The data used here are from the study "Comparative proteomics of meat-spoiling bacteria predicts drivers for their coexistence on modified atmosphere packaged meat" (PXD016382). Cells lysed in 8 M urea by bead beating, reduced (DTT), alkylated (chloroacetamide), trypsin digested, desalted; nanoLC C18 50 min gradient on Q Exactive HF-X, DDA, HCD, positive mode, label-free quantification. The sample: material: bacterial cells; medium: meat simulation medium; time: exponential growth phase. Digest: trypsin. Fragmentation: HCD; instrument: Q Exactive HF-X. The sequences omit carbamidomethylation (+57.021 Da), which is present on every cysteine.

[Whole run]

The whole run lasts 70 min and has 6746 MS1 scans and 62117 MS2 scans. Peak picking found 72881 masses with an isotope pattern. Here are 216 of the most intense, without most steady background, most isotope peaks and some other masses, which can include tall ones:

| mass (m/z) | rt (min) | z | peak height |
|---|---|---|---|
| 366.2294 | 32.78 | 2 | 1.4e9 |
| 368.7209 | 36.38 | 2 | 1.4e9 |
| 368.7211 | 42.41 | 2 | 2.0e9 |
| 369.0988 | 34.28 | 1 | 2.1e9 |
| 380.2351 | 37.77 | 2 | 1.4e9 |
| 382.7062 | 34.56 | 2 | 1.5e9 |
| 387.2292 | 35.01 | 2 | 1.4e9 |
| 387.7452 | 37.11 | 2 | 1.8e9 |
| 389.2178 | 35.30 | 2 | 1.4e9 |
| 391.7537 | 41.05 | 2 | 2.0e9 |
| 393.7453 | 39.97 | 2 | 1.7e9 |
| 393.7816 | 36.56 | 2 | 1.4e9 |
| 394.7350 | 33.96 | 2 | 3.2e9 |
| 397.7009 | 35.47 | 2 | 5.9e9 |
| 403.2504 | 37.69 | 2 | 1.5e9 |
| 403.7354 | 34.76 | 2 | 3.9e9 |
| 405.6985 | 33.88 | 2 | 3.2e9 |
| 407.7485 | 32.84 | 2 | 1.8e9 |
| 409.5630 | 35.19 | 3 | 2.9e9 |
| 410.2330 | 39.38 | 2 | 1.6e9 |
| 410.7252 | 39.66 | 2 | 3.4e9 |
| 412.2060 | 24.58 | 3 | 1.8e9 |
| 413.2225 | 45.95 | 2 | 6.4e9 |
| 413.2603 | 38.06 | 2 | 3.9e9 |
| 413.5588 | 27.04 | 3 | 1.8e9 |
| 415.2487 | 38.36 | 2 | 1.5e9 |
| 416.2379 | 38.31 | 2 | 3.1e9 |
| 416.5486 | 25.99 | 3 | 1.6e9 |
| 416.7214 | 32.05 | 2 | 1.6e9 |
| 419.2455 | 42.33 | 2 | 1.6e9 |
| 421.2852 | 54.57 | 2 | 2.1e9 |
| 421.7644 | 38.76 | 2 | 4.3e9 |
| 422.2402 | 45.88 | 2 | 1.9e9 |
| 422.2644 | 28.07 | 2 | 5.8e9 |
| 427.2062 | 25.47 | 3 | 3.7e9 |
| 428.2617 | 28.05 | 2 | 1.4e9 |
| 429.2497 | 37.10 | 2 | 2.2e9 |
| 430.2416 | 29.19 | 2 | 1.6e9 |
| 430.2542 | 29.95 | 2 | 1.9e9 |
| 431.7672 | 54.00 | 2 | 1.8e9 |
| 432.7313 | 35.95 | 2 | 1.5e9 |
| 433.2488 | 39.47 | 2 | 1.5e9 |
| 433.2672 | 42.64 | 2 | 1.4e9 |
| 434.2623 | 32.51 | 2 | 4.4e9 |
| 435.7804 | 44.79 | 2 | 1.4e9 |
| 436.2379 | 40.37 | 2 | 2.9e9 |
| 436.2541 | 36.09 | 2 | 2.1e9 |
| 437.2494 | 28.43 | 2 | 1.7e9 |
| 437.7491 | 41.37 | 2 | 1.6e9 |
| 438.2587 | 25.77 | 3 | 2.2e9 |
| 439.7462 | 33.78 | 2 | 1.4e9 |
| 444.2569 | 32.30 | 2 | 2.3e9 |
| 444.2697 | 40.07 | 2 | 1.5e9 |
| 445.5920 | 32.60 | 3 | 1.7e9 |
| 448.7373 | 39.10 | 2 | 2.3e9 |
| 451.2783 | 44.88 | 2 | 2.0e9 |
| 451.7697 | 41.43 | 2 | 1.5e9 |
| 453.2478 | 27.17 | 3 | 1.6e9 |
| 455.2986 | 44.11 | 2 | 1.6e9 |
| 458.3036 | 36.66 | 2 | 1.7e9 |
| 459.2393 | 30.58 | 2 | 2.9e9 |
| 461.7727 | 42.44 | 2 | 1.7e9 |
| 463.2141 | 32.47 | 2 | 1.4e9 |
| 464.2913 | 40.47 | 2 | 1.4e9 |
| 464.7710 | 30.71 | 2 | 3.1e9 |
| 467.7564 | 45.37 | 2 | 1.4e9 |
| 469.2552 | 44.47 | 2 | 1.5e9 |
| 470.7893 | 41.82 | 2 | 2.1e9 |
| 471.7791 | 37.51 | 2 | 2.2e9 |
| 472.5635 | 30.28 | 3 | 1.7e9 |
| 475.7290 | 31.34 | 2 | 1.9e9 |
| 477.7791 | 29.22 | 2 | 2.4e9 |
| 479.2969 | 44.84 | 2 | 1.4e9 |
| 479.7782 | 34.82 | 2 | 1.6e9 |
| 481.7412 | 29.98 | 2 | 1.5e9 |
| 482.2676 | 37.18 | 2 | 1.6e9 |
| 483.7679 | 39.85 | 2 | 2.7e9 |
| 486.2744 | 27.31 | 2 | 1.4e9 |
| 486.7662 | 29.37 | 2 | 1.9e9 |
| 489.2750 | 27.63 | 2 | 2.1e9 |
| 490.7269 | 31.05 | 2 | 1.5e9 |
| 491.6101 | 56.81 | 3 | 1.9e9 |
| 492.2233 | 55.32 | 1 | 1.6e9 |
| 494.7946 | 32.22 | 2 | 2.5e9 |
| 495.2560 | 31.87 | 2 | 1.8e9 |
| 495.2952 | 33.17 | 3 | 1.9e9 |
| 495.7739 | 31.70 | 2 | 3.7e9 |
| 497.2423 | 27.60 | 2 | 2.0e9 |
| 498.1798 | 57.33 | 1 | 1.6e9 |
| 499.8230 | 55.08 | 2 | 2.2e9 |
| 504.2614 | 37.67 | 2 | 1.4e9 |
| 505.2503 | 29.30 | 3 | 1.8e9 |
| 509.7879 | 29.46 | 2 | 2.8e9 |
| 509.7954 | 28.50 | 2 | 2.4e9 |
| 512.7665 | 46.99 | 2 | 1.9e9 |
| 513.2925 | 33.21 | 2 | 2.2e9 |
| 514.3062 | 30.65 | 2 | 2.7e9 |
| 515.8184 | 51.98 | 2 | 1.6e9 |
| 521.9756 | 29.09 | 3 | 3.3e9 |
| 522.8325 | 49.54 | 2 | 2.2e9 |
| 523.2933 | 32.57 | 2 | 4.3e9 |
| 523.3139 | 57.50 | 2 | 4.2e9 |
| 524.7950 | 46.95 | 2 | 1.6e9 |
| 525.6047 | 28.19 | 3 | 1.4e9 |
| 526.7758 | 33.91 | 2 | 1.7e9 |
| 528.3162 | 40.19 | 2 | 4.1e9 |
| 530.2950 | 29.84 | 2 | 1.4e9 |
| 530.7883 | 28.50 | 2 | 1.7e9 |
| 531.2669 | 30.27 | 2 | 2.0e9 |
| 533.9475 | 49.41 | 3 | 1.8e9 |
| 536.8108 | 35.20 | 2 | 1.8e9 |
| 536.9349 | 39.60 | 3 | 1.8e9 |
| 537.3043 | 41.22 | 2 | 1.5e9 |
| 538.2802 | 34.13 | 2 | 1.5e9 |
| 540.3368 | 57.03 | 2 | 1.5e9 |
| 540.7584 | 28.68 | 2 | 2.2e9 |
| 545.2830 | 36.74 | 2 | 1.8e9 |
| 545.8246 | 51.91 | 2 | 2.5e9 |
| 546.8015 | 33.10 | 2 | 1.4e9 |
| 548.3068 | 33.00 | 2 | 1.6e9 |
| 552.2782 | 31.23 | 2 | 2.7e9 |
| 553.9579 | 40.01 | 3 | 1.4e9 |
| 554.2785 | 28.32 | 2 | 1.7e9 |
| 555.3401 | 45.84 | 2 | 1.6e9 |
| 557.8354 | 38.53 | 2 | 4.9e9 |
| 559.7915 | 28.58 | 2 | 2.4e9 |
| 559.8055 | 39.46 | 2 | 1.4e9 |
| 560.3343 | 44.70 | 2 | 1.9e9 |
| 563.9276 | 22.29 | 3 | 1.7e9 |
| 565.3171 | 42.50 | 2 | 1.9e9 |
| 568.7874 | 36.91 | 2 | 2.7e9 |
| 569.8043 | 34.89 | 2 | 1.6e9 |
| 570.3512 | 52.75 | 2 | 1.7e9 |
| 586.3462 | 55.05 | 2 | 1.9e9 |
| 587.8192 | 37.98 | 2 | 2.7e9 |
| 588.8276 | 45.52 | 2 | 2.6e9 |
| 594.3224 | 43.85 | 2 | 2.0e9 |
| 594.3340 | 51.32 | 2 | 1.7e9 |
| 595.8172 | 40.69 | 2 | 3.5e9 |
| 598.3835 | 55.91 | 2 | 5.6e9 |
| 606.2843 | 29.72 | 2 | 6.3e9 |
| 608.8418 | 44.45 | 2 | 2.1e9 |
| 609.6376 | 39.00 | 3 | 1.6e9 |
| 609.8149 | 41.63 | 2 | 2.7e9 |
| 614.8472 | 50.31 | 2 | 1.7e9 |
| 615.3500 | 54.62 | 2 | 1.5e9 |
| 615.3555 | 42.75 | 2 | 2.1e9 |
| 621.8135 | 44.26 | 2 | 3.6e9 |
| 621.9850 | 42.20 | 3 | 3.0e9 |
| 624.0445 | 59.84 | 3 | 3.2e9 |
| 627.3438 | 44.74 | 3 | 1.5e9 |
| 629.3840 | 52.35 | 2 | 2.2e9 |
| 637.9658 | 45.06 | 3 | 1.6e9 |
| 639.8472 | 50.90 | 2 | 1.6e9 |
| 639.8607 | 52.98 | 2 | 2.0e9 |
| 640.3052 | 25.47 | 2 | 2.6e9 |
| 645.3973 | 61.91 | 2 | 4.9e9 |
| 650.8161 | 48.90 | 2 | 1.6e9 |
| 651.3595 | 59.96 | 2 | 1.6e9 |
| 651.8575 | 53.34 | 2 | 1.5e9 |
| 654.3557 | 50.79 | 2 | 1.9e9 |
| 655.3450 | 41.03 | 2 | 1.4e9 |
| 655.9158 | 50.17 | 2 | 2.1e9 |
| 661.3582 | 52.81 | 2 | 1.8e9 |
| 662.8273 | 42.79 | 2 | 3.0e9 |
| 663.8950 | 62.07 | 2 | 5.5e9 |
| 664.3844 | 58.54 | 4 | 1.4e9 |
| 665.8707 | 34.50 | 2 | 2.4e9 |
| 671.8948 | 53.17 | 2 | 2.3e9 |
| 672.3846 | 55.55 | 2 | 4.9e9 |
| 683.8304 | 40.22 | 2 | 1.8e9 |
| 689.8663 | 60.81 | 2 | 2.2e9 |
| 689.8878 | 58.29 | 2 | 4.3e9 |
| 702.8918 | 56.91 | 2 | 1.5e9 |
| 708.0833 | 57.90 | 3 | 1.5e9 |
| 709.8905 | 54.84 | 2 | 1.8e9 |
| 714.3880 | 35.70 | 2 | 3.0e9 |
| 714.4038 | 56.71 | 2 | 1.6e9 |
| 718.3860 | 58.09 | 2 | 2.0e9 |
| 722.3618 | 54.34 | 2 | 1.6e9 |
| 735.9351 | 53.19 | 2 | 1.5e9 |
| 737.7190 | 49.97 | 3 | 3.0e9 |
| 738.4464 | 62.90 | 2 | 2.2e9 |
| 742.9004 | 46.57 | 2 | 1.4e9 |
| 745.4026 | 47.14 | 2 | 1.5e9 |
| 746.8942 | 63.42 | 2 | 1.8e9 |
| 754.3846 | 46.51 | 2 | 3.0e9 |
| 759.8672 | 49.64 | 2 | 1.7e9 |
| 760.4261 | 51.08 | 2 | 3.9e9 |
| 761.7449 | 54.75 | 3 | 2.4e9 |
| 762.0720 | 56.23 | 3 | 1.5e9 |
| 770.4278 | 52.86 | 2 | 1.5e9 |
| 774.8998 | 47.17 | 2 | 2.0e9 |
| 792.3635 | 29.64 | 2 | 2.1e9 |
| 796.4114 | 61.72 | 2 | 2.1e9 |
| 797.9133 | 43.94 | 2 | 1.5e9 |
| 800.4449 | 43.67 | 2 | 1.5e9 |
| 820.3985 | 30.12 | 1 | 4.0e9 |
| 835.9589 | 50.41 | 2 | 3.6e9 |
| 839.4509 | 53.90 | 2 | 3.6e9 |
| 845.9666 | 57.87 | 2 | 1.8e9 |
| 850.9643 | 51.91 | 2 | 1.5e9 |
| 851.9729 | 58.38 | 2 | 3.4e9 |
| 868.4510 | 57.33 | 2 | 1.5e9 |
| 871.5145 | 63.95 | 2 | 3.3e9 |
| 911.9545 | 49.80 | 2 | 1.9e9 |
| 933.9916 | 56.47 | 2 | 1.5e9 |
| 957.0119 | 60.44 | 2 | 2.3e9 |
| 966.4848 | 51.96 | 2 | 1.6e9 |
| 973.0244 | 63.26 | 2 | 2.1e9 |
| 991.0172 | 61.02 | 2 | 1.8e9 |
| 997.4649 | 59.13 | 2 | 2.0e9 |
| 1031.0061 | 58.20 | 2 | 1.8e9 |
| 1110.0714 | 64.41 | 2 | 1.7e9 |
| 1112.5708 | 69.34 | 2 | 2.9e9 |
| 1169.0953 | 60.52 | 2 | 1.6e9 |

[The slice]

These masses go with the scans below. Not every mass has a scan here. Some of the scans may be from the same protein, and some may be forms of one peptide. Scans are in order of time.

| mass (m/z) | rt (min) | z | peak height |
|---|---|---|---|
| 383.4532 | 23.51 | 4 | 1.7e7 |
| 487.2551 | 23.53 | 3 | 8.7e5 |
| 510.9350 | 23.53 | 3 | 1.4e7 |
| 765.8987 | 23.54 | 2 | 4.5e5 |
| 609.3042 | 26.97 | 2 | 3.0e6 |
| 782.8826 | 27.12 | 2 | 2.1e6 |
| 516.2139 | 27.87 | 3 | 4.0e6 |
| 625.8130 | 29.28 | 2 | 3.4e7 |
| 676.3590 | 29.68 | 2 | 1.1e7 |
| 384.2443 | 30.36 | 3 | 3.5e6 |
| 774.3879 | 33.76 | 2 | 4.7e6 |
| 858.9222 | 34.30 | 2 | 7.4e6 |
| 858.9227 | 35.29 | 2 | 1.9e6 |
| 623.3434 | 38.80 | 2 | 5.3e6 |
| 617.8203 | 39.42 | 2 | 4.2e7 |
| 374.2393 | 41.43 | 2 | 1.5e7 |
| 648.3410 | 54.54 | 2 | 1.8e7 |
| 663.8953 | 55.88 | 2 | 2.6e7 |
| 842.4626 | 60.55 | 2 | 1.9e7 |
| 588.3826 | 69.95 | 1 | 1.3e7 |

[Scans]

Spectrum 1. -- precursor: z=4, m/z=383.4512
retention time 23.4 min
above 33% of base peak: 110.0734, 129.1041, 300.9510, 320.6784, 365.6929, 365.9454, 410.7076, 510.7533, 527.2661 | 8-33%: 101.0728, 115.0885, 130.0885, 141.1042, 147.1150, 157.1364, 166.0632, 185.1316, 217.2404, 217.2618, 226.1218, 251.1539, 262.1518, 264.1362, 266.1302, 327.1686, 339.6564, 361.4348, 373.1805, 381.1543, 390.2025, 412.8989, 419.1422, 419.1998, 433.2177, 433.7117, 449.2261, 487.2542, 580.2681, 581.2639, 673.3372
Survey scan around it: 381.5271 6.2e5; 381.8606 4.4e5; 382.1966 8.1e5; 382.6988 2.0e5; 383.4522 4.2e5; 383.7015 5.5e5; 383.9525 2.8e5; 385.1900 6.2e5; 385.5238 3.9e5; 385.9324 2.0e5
Peptide: APQTIHQDIHQDK, very strong
Source protein: Flotillin (CKN69_01455, A0A2R7ZYP2)
Identified fragments: 110.0734 = immonium H, 365.6929 = y12++++, 320.6784 = y5++, 129.1041 = y1-H2O+, 365.9454 = y12++++ 13C, 510.7533 = y8++, 527.2661 = y4+, 141.1042 = a2+, 487.2542 = y12+++, 147.1150 = y1+, 130.0885 = y1-NH3+, 264.1362 = y4++, 390.2025 = y3+, 373.1805 = y3-NH3+, 101.0728 = immonium Q, 327.1686 = internal PQT, 673.3372 = y11-NH3++, 433.7117 = y7-NH3++, 433.2177 = y7-H2O++, 381.1543 = internal HQD

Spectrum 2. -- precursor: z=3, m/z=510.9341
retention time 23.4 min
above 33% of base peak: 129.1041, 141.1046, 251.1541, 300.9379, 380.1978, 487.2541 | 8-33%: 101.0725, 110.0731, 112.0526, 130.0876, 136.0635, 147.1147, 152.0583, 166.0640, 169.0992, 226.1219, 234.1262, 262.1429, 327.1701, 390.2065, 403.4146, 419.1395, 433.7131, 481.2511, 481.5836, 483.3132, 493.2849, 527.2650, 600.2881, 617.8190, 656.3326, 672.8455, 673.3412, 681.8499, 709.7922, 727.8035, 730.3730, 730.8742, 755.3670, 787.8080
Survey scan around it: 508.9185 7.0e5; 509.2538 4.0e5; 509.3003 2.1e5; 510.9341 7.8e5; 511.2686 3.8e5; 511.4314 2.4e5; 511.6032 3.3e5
Same neutral mass as scan 1, in a different charge state and at about the same time. Recurring here: scan 1's y1+, y3+, y4+ and y12+++.
Peptide: APQTIHQDIHQDK, very strong
Source protein: Flotillin (CKN69_01455, A0A2R7ZYP2)
Identified fragments: 487.2541 = y12+++, 380.1978 = b4-H2O+, 141.1046 = a2+, 129.1041 = y1-H2O+, 673.3412 = y11-NH3++, 110.0731 = immonium H, 493.2849 = b5-H2O+, 617.8190 = y10++, 527.2650 = y4+, 169.0992 = b2+, 147.1147 = y1+, 730.8742 = y12++ 13C, 433.7131 = y7-NH3++, 101.0725 = immonium Q, 681.8499 = y11++, 730.3730 = y12++, 130.0876 = y1-NH3+, 262.1429 = y2+, 672.8455 = y11-H2O++, 390.2065 = y3+, 327.1701 = internal PQT

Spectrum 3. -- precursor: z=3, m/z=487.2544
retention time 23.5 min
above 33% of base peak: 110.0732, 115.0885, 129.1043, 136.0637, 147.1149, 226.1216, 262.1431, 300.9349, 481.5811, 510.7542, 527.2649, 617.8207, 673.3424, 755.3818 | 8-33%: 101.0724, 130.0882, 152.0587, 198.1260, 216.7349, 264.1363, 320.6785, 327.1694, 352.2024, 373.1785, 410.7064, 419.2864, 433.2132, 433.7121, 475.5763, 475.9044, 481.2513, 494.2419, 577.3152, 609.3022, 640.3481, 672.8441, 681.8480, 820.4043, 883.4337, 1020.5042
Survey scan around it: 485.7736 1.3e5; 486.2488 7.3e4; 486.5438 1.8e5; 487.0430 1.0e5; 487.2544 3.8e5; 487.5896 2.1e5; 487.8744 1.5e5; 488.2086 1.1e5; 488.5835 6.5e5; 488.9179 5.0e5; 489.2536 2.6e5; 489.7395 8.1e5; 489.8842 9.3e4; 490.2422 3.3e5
Compared with scan 1, the neutral mass is about 71.03 Da lighter. The two peak together, so the shorter may have broken off the longer in the ion source. Recurring here: that scan's y1+, y4+, y4++, y5++ and y8++.
Peptide: PQTIHQDIHQDK, very strong
Source protein: Flotillin (CKN69_01455, A0A2R7ZYP2)
Identified fragments: 110.0732 = immonium H, 226.1216 = b2+, 673.3424 = y11-NH3++, 129.1043 = y1-H2O+, 481.5811 = prec-NH3+++, 510.7542 = y8++, 527.2649 = y4+, 617.8207 = y10++, 755.3818 = y6+, 262.1431 = y2+, 147.1149 = y1+, 672.8441 = y11-H2O++, 130.0882 = y1-NH3+, 494.2419 = internal IHQD, 410.7064 = b7++, 101.0724 = immonium Q, 327.1694 = b3+, 373.1785 = y3-NH3+, 198.1260 = a2+, 640.3481 = y5+, 481.2513 = prec-H2O+++, 883.4337 = y7+, 433.7121 = y7-NH3++, 433.2132 = y7-H2O++, 577.3152 = b5+, 681.8480 = y11++, 320.6785 = y5++, 1020.5042 = y8+, 609.3022 = y10-NH3++, 820.4043 = b7+, 352.2024 = internal TIH, 264.1363 = y4++

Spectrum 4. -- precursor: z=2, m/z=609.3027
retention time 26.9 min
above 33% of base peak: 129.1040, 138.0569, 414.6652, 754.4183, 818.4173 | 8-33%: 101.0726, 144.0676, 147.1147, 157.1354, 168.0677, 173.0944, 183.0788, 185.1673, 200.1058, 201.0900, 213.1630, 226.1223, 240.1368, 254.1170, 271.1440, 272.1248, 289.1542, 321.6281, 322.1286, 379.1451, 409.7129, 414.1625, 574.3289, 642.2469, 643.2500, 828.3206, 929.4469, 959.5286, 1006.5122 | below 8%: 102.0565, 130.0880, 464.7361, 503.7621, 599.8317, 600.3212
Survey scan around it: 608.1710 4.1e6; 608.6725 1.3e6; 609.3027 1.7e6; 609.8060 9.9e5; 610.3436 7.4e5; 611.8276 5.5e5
Peptide: EAAQPM(+15.99)ANIEK, very strong
Source protein: Flotillin (CKN69_01455, A0A2R7ZYP2)
Identified fragments: 818.4173 = y7+, 754.4183 = y7-CH4SO+, 129.1040 = y1-H2O+, 409.7129 = y7++, 271.1440 = internal AAQ, 201.0900 = b2+, 101.0726 = immonium Q, 254.1170 = b3-H2O+, 147.1147 = y1+, 173.0944 = a2+, 183.0788 = b2-H2O+, 272.1248 = b3+, 574.3289 = y5+, 929.4469 = y8-NH3+, 130.0880 = y1-NH3+, 102.0565 = a1+, 464.7361 = y8-H2O++

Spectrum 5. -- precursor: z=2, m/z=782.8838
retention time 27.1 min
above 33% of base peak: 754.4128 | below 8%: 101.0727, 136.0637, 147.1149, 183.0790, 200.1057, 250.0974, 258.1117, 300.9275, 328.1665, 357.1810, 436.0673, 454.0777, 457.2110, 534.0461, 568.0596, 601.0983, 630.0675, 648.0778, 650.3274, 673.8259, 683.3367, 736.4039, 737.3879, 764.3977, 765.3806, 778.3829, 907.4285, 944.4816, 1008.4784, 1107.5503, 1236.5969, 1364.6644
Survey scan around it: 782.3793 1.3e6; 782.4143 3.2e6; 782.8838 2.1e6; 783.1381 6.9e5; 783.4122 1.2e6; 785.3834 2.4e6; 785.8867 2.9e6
Peptide: AQQEVTEQEM(+15.99)QVK via the M+1 peak, very strong
Source protein: Flotillin (CKN69_01455, A0A2R7ZYP2)
Identified fragments: 1008.4784 = y8+, 200.1057 = b2+, 457.2110 = b4+, 1107.5503 = y9+, 183.0790 = b2-NH3+, 328.1665 = b3+, 1236.5969 = y10+, 673.8259 = y11-H2O++, 907.4285 = y7+, 944.4816 = y8-CH4SO+, 147.1149 = y1+, 101.0727 = immonium Q, 778.3829 = y6+, 650.3274 = y5+, 1364.6644 = y11+

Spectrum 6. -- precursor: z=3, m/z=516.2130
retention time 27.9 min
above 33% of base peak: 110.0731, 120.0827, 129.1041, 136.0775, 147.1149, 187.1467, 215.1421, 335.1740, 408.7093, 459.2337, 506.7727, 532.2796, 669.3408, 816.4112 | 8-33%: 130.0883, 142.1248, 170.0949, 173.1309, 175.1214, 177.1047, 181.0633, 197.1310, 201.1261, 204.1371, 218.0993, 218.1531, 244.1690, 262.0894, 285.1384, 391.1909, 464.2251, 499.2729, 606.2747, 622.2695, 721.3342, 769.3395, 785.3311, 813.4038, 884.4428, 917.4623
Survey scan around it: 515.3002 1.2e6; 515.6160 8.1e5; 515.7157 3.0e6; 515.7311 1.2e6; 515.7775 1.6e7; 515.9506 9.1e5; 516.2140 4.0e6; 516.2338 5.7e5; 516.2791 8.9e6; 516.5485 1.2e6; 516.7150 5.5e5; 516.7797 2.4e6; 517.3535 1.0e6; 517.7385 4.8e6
Peptide: no reliable match

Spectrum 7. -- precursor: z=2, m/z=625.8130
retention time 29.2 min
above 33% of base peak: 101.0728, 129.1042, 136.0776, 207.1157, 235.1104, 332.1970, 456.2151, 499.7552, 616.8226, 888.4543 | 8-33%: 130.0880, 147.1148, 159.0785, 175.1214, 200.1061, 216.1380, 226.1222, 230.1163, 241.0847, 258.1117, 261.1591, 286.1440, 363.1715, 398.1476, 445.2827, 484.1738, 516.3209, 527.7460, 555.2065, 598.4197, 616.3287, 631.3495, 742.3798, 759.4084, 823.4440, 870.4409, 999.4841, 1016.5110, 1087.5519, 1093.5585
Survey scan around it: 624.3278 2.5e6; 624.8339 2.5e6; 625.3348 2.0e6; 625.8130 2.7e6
Peptide: YAQEQDALANK, very strong
Source protein: Flotillin (CKN69_01455, A0A2R7ZYP2)
Identified fragments: 136.0776 = immonium Y, 207.1157 = a2+, 888.4543 = y8+, 129.1042 = y1-H2O+, 332.1970 = y3+, 499.7552 = y9-H2O++, 101.0728 = immonium Q, 235.1104 = b2+, 759.4084 = y7+, 631.3495 = y6+, 445.2827 = y4+, 1016.5110 = y9+, 261.1591 = y2+, 516.3209 = y5+, 147.1148 = y1+, 999.4841 = y9-NH3+, 363.1715 = b3+, 1087.5519 = y10+, 230.1163 = internal QE-CO, 742.3798 = y7-NH3+, 258.1117 = internal QE, 200.1061 = internal AQ, 130.0880 = y1-NH3+, 870.4409 = y8-H2O+

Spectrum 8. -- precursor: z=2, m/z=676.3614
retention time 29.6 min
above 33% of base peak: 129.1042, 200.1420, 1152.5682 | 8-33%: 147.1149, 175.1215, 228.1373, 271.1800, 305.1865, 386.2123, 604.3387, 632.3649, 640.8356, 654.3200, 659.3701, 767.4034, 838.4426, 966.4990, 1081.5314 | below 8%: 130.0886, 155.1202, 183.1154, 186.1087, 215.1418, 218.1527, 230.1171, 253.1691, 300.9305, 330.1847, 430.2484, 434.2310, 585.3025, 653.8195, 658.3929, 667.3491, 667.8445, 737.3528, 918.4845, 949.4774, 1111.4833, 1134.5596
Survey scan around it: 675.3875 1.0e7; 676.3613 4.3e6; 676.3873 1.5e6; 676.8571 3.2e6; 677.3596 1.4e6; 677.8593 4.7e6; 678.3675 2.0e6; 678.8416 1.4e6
Peptide: AKADQAYGLESAK, strong
Source protein: Flotillin (CKN69_01455, A0A2R7ZYP2)
Identified fragments: 129.1042 = y1-H2O+, 1152.5682 = y11+, 200.1420 = b2+, 1081.5314 = y10+, 767.4034 = y7+, 838.4426 = y8+, 305.1865 = y3+, 147.1149 = y1+, 640.8356 = y12++, 604.3387 = y6+, 271.1800 = b3+, 386.2123 = b4+, 966.4990 = y9+, 218.1527 = y2+, 434.2310 = y4+, 130.0886 = y1-NH3+, 253.1691 = b3-H2O+, 949.4774 = y9-NH3+, 667.8445 = prec-NH3++, 667.3491 = prec-H2O++, 183.1154 = b2-NH3+, 585.3025 = b6+, 1134.5596 = b11+, 918.4845 = b9+

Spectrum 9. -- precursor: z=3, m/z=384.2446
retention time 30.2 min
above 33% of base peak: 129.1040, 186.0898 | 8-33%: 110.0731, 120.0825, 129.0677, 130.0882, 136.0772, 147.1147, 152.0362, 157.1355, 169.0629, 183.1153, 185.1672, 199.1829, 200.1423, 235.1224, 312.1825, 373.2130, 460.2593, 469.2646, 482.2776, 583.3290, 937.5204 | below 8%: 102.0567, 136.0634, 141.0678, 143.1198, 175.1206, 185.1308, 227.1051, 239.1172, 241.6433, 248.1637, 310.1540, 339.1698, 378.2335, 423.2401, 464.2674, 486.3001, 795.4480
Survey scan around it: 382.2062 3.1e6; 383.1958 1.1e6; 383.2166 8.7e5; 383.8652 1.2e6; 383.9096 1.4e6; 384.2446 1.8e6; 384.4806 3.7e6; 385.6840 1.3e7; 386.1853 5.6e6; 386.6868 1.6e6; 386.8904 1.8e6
Peptide: KLIATHIPEK via the M+1 peak, very strong
Source protein: Universal stress protein (MX635_13115, A0AAW8RCX4)
Identified fragments: 129.1040 = y1-H2O+, 373.2130 = y3+, 110.0731 = immonium H, 147.1147 = y1+, 130.0882 = y1-NH3+, 312.1825 = y5++, 423.2401 = internal IATH, 486.3001 = y4+, 378.2335 = prec-NH3+++, 310.1540 = internal ATH, 795.4480 = y7+, 102.0567 = immonium E

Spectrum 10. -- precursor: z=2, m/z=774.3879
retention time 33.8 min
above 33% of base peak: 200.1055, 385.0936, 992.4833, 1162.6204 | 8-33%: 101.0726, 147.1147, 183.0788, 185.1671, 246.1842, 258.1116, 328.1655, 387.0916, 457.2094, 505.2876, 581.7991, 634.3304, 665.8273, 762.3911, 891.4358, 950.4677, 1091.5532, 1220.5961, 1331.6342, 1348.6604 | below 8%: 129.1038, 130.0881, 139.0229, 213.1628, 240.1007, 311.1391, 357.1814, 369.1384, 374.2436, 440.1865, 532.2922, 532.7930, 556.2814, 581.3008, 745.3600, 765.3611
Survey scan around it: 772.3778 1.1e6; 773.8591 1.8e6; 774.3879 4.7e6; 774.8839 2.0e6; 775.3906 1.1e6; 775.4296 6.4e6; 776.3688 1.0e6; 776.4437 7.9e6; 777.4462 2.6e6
Peptide: AQQEVTEQEMQVK, strong
Source protein: Flotillin (CKN69_01455, A0A2R7ZYP2)
Identified fragments: 992.4833 = y8+, 200.1055 = b2+, 1091.5532 = y9+, 665.8273 = y11-H2O++, 1220.5961 = y10+, 258.1116 = internal QE, 1348.6604 = y11+, 183.0788 = b2-NH3+, 457.2094 = b4+, 328.1655 = b3+, 891.4358 = y7+, 147.1147 = y1+, 101.0726 = immonium Q, 762.3911 = y6+, 505.2876 = y4+, 634.3304 = y5+, 246.1842 = y2+, 1331.6342 = y11-NH3+, 357.1814 = internal QEV, 374.2436 = y3+, 556.2814 = b5+, 240.1007 = internal QE-H2O, 129.1038 = y1-H2O+, 311.1391 = b3-NH3+, 440.1865 = b4-NH3+, 745.3600 = y6-NH3+, 130.0881 = y1-NH3+

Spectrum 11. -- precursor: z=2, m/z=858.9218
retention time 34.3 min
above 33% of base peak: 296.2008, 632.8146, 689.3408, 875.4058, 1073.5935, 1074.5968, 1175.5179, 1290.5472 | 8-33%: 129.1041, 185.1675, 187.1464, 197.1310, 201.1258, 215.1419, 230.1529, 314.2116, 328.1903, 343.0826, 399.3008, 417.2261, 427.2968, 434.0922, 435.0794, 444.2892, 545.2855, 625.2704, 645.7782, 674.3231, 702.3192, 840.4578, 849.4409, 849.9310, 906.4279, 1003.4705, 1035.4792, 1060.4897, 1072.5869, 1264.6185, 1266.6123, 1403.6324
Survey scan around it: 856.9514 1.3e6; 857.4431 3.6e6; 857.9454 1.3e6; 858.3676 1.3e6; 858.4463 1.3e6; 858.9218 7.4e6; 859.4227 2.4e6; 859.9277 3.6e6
Peptide: ITVIDN(+0.98)GQGEGSGAGANR, very strong
Source protein: Flotillin (CKN69_01455, A0A2R7ZYP2)
Identified fragments: 296.2008 = b3-H2O+, 1290.5472 = y14+, 1175.5179 = y13+, 875.4058 = y10+, 689.3408 = y8+, 314.2116 = b3+, 197.1310 = b2-H2O+, 215.1419 = b2+, 1060.4897 = y12+, 1403.6324 = y15+, 702.3192 = y15++, 417.2261 = y4+, 645.7782 = y14++, 545.2855 = y6+, 1003.4705 = y11+, 399.3008 = a4+, 187.1464 = a2+, 201.1258 = internal TV, 328.1903 = internal VID, 427.2968 = b4+

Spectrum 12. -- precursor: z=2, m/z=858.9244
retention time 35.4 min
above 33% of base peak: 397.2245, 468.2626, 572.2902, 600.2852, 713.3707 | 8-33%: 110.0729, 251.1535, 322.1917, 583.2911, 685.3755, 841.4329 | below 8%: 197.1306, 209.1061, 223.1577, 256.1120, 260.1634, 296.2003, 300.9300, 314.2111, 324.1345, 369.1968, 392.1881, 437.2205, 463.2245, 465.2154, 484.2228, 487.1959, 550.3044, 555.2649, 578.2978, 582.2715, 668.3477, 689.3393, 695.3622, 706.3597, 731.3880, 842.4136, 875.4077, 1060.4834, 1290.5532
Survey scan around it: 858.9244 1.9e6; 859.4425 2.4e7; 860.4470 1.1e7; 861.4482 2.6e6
Peptide: none found

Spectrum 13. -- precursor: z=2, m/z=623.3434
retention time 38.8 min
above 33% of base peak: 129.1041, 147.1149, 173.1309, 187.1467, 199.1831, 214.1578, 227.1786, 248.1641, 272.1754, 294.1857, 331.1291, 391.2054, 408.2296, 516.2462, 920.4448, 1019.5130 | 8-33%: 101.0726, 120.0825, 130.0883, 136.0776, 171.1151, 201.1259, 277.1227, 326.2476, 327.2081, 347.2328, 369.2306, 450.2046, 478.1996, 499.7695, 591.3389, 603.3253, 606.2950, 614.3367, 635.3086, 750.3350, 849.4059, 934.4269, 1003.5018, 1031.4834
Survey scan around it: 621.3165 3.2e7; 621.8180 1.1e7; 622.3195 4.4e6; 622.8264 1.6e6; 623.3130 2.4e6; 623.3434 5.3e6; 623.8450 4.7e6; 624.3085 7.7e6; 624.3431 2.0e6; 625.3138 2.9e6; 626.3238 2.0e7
Peptide: ILVAVDGSEQSK, strong
Source protein: Universal stress protein (MX635_13115, A0AAW8RCX4)
Identified fragments: 129.1041 = y1-H2O+, 227.1786 = b2+, 199.1831 = a2+, 147.1149 = y1+, 920.4448 = y9+, 1019.5130 = y10+, 750.3350 = y7+, 849.4059 = y8+, 635.3086 = y6+, 101.0726 = immonium Q, 130.0883 = y1-NH3+, 326.2476 = b3+, 614.3367 = prec-H2O++

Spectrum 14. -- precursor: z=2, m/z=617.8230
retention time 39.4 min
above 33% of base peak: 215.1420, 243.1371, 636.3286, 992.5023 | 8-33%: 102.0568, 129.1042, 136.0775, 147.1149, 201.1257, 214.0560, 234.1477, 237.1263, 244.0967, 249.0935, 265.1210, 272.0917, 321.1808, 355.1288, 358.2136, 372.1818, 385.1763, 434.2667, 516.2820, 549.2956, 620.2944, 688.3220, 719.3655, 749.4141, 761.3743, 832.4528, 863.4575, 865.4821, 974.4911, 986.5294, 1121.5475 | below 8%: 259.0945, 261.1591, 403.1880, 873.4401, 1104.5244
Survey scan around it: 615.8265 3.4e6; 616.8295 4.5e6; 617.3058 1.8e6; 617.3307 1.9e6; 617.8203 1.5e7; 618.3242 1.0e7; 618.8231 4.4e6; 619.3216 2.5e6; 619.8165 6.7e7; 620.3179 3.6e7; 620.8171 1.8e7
Peptide: IEENLSDLSSK, very strong
Source protein: Universal stress protein (MX635_13115, A0AAW8RCX4)
Identified fragments: 215.1420 = a2+, 243.1371 = b2+, 992.5023 = y9+, 636.3286 = y6+, 863.4575 = y8+, 1121.5475 = y10+, 321.1808 = y3+, 434.2667 = y4+, 749.4141 = y7+, 129.1042 = y1-H2O+, 549.2956 = y5+, 974.4911 = y9-H2O+, 234.1477 = y2+, 147.1149 = y1+, 201.1257 = internal LS, 102.0568 = immonium E, 372.1818 = b3+, 244.0967 = internal EN, 259.0945 = internal EE, 1104.5244 = y10-NH3+, 403.1880 = internal SDLS
Looks chimeric with: TM(+15.99)IELDGTPNK, charge 2, m/z 617.81; its peaks: 249.0935 = b2+, 261.1591 = y2+, 358.2136 = y3+, 516.2820 = y5+, 873.4401 = y8+, 986.5294 = y9+

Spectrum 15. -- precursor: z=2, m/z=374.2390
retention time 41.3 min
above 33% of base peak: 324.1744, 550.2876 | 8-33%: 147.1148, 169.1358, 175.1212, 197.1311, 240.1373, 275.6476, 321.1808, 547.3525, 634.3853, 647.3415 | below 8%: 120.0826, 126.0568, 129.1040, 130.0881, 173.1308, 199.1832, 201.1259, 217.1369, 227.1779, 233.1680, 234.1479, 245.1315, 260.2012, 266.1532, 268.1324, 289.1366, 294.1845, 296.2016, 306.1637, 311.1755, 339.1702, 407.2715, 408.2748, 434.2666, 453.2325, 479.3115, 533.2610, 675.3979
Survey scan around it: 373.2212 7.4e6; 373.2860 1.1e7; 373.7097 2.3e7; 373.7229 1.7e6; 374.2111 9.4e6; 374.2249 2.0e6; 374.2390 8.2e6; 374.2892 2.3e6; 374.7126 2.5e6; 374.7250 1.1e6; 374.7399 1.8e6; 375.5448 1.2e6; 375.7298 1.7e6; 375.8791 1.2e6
Peptide: LSLLSSK, very strong
Source protein: Flotillin (CKN69_01455, A0A2R7ZYP2)
Identified fragments: 147.1148 = y1+, 634.3853 = y6+, 547.3525 = y5+, 321.1808 = y3+, 173.1308 = a2+, 129.1040 = y1-H2O+, 434.2666 = y4+, 130.0881 = y1-NH3+, 201.1259 = b2+, 234.1479 = y2+, 296.2016 = b3-H2O+

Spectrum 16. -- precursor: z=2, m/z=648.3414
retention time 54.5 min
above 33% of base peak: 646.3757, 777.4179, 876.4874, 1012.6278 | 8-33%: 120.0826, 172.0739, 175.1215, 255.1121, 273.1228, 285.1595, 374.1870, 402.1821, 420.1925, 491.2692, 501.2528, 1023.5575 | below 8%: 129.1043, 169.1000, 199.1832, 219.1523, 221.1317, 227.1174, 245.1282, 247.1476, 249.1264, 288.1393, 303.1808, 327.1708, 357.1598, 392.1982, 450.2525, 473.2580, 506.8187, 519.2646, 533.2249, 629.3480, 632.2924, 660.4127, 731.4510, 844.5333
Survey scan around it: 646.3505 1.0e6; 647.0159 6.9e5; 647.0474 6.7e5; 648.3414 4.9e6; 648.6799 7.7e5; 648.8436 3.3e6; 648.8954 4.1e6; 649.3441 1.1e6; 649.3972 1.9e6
Peptide: GGGTFVMPVFQR, very strong
Source protein: Flotillin (CKN69_01455, A0A2R7ZYP2)
Identified fragments: 646.3757 = y5+, 777.4179 = y6+, 876.4874 = y7+, 1023.5575 = y8+, 172.0739 = b3+, 402.1821 = b5-H2O+, 501.2528 = b6-H2O+, 255.1121 = b4-H2O+, 120.0826 = immonium F, 273.1228 = b4+, 175.1215 = y1+, 420.1925 = b5+, 491.2692 = a6+, 392.1982 = a5+, 219.1523 = internal FV-CO, 247.1476 = internal FV, 632.2924 = b7-H2O+, 450.2525 = y3+, 519.2646 = b6+, 249.1264 = internal TF, 221.1317 = internal TF-CO, 303.1808 = y2+, 629.3480 = y5-NH3+, 245.1282 = a4+

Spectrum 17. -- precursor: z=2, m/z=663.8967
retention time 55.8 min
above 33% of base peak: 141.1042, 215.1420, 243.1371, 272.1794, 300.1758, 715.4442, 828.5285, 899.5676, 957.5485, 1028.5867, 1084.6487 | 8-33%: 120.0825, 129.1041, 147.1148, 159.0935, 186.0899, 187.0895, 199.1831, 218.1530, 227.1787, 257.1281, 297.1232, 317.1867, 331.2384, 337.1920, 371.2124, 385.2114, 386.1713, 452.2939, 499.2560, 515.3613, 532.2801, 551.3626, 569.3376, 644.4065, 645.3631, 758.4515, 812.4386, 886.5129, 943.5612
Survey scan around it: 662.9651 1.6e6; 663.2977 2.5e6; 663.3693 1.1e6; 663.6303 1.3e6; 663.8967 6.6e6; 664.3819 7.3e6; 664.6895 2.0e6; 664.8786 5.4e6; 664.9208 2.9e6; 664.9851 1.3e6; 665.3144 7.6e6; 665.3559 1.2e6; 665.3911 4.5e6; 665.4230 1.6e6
Peptide: LEGQALAEAILAK, very strong
Source protein: Flotillin (CKN69_01455, A0A2R7ZYP2)
Identified fragments: 215.1420 = a2+, 243.1371 = b2+, 715.4442 = y7+, 899.5676 = y9+, 1084.6487 = y11+, 828.5285 = y8+, 331.2384 = y3+, 186.0899 = internal GQ, 644.4065 = y6+, 218.1530 = y2+, 147.1148 = y1+, 257.1281 = internal GQA, 227.1787 = internal IL, 515.3613 = y5+, 129.1041 = y1-H2O+, 499.2560 = b5+, 386.1713 = internal EGQA, 385.2114 = internal ALAE, 199.1831 = internal IL-CO
Looks chimeric with: LWAAQLINAAEK, charge 2, m/z 664.38; its peaks: 300.1758 = b2+, 371.2124 = b3+, 532.2801 = y5+, 645.3631 = y6+, 758.4515 = y7+, 886.5129 = y8+, 957.5485 = y9+, 1028.5867 = y10+

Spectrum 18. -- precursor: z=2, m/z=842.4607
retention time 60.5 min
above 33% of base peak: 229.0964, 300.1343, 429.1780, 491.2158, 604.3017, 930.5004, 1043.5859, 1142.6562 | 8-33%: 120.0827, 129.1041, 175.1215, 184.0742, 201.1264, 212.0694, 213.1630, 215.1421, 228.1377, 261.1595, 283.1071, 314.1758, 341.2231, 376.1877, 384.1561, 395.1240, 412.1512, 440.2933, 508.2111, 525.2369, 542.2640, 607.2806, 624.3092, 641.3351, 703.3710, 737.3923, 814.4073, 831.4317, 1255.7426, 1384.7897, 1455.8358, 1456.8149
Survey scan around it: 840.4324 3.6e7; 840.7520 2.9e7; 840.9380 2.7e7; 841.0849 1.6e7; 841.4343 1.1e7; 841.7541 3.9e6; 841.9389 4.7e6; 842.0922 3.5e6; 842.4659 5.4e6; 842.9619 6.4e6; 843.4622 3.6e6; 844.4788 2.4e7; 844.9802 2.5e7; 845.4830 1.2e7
Peptide: NNAELVIVQVLDDNK, very strong
Source protein: Universal stress protein (MX635_13115, A0AAW8RCX4)
Identified fragments: 229.0964 = b2+, 1043.5859 = y9+, 300.1343 = b3+, 429.1780 = b4+, 930.5004 = y8+, 1142.6562 = y10+, 491.2158 = y4+, 604.3017 = y5+, 283.1071 = b3-NH3+, 412.1512 = b4-NH3+, 542.2640 = b5+, 1255.7426 = y11+, 703.3710 = y6+, 212.0694 = b2-NH3+, 525.2369 = b5-NH3+, 831.4317 = y7+, 641.3351 = b6+, 624.3092 = b6-NH3+, 1384.7897 = y12+, 261.1595 = y2+, 376.1877 = y3+, 814.4073 = y7-NH3+, 440.2933 = internal VIVQ, 129.1041 = y1-H2O+, 228.1377 = internal VQ, 1455.8358 = y13+, 341.2231 = internal IVQ, 314.1758 = internal AEL, 737.3923 = b7-NH3+, 213.1630 = internal LV

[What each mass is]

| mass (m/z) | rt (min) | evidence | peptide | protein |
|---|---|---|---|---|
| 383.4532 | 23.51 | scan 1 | APQTIHQDIHQDK | Flotillin (A0A2R7ZYP2) |
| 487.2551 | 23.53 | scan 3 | PQTIHQDIHQDK | Flotillin (A0A2R7ZYP2) |
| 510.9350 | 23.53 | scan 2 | APQTIHQDIHQDK | Flotillin (A0A2R7ZYP2) |
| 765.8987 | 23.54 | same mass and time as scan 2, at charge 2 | APQTIHQDIHQDK | Flotillin (A0A2R7ZYP2) |
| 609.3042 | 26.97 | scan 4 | EAAQPM(+15.99)ANIEK | Flotillin (A0A2R7ZYP2) |
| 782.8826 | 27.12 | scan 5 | AQQEVTEQEM(+15.99)QVK via the M+1 peak | Flotillin (A0A2R7ZYP2) |
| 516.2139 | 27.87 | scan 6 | not assigned | - |
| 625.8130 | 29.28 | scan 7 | YAQEQDALANK | Flotillin (A0A2R7ZYP2) |
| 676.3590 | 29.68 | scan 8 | AKADQAYGLESAK | Flotillin (A0A2R7ZYP2) |
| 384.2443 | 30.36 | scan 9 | KLIATHIPEK via the M+1 peak | Universal stress protein (A0AAW8RCX4) |
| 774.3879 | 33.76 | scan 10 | AQQEVTEQEMQVK | Flotillin (A0A2R7ZYP2) |
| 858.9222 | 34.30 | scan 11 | ITVIDN(+0.98)GQGEGSGAGANR | Flotillin (A0A2R7ZYP2) |
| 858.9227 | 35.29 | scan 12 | not assigned | - |
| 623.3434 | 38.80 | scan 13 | ILVAVDGSEQSK | Universal stress protein (A0AAW8RCX4) |
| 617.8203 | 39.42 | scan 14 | IEENLSDLSSK | Universal stress protein (A0AAW8RCX4) |
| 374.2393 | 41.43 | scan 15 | LSLLSSK | Flotillin (A0A2R7ZYP2) |
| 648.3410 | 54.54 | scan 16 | GGGTFVMPVFQR | Flotillin (A0A2R7ZYP2) |
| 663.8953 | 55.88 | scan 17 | LEGQALAEAILAK | Flotillin (A0A2R7ZYP2) |
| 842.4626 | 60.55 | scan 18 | NNAELVIVQVLDDNK | Universal stress protein (A0AAW8RCX4) |
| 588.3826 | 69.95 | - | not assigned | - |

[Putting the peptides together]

- Scans 1, 2, 3, 4, 5, 7, 8, 10, 11, 15, 16 and 17: 10 peptides of Flotillin (CKN69_01455, A0A2R7ZYP2). These scans cover residues 59-70, 74-80, 264-289, 324-334, 361-373, 410-438 and 473-485 of its 485 residues.
- Scans 9, 13, 14 and 18: 4 peptides of Universal stress protein (MX635_13115, A0AAW8RCX4). These scans cover residues 8-19, 32-46, 69-79 and 98-107 of its 148 residues.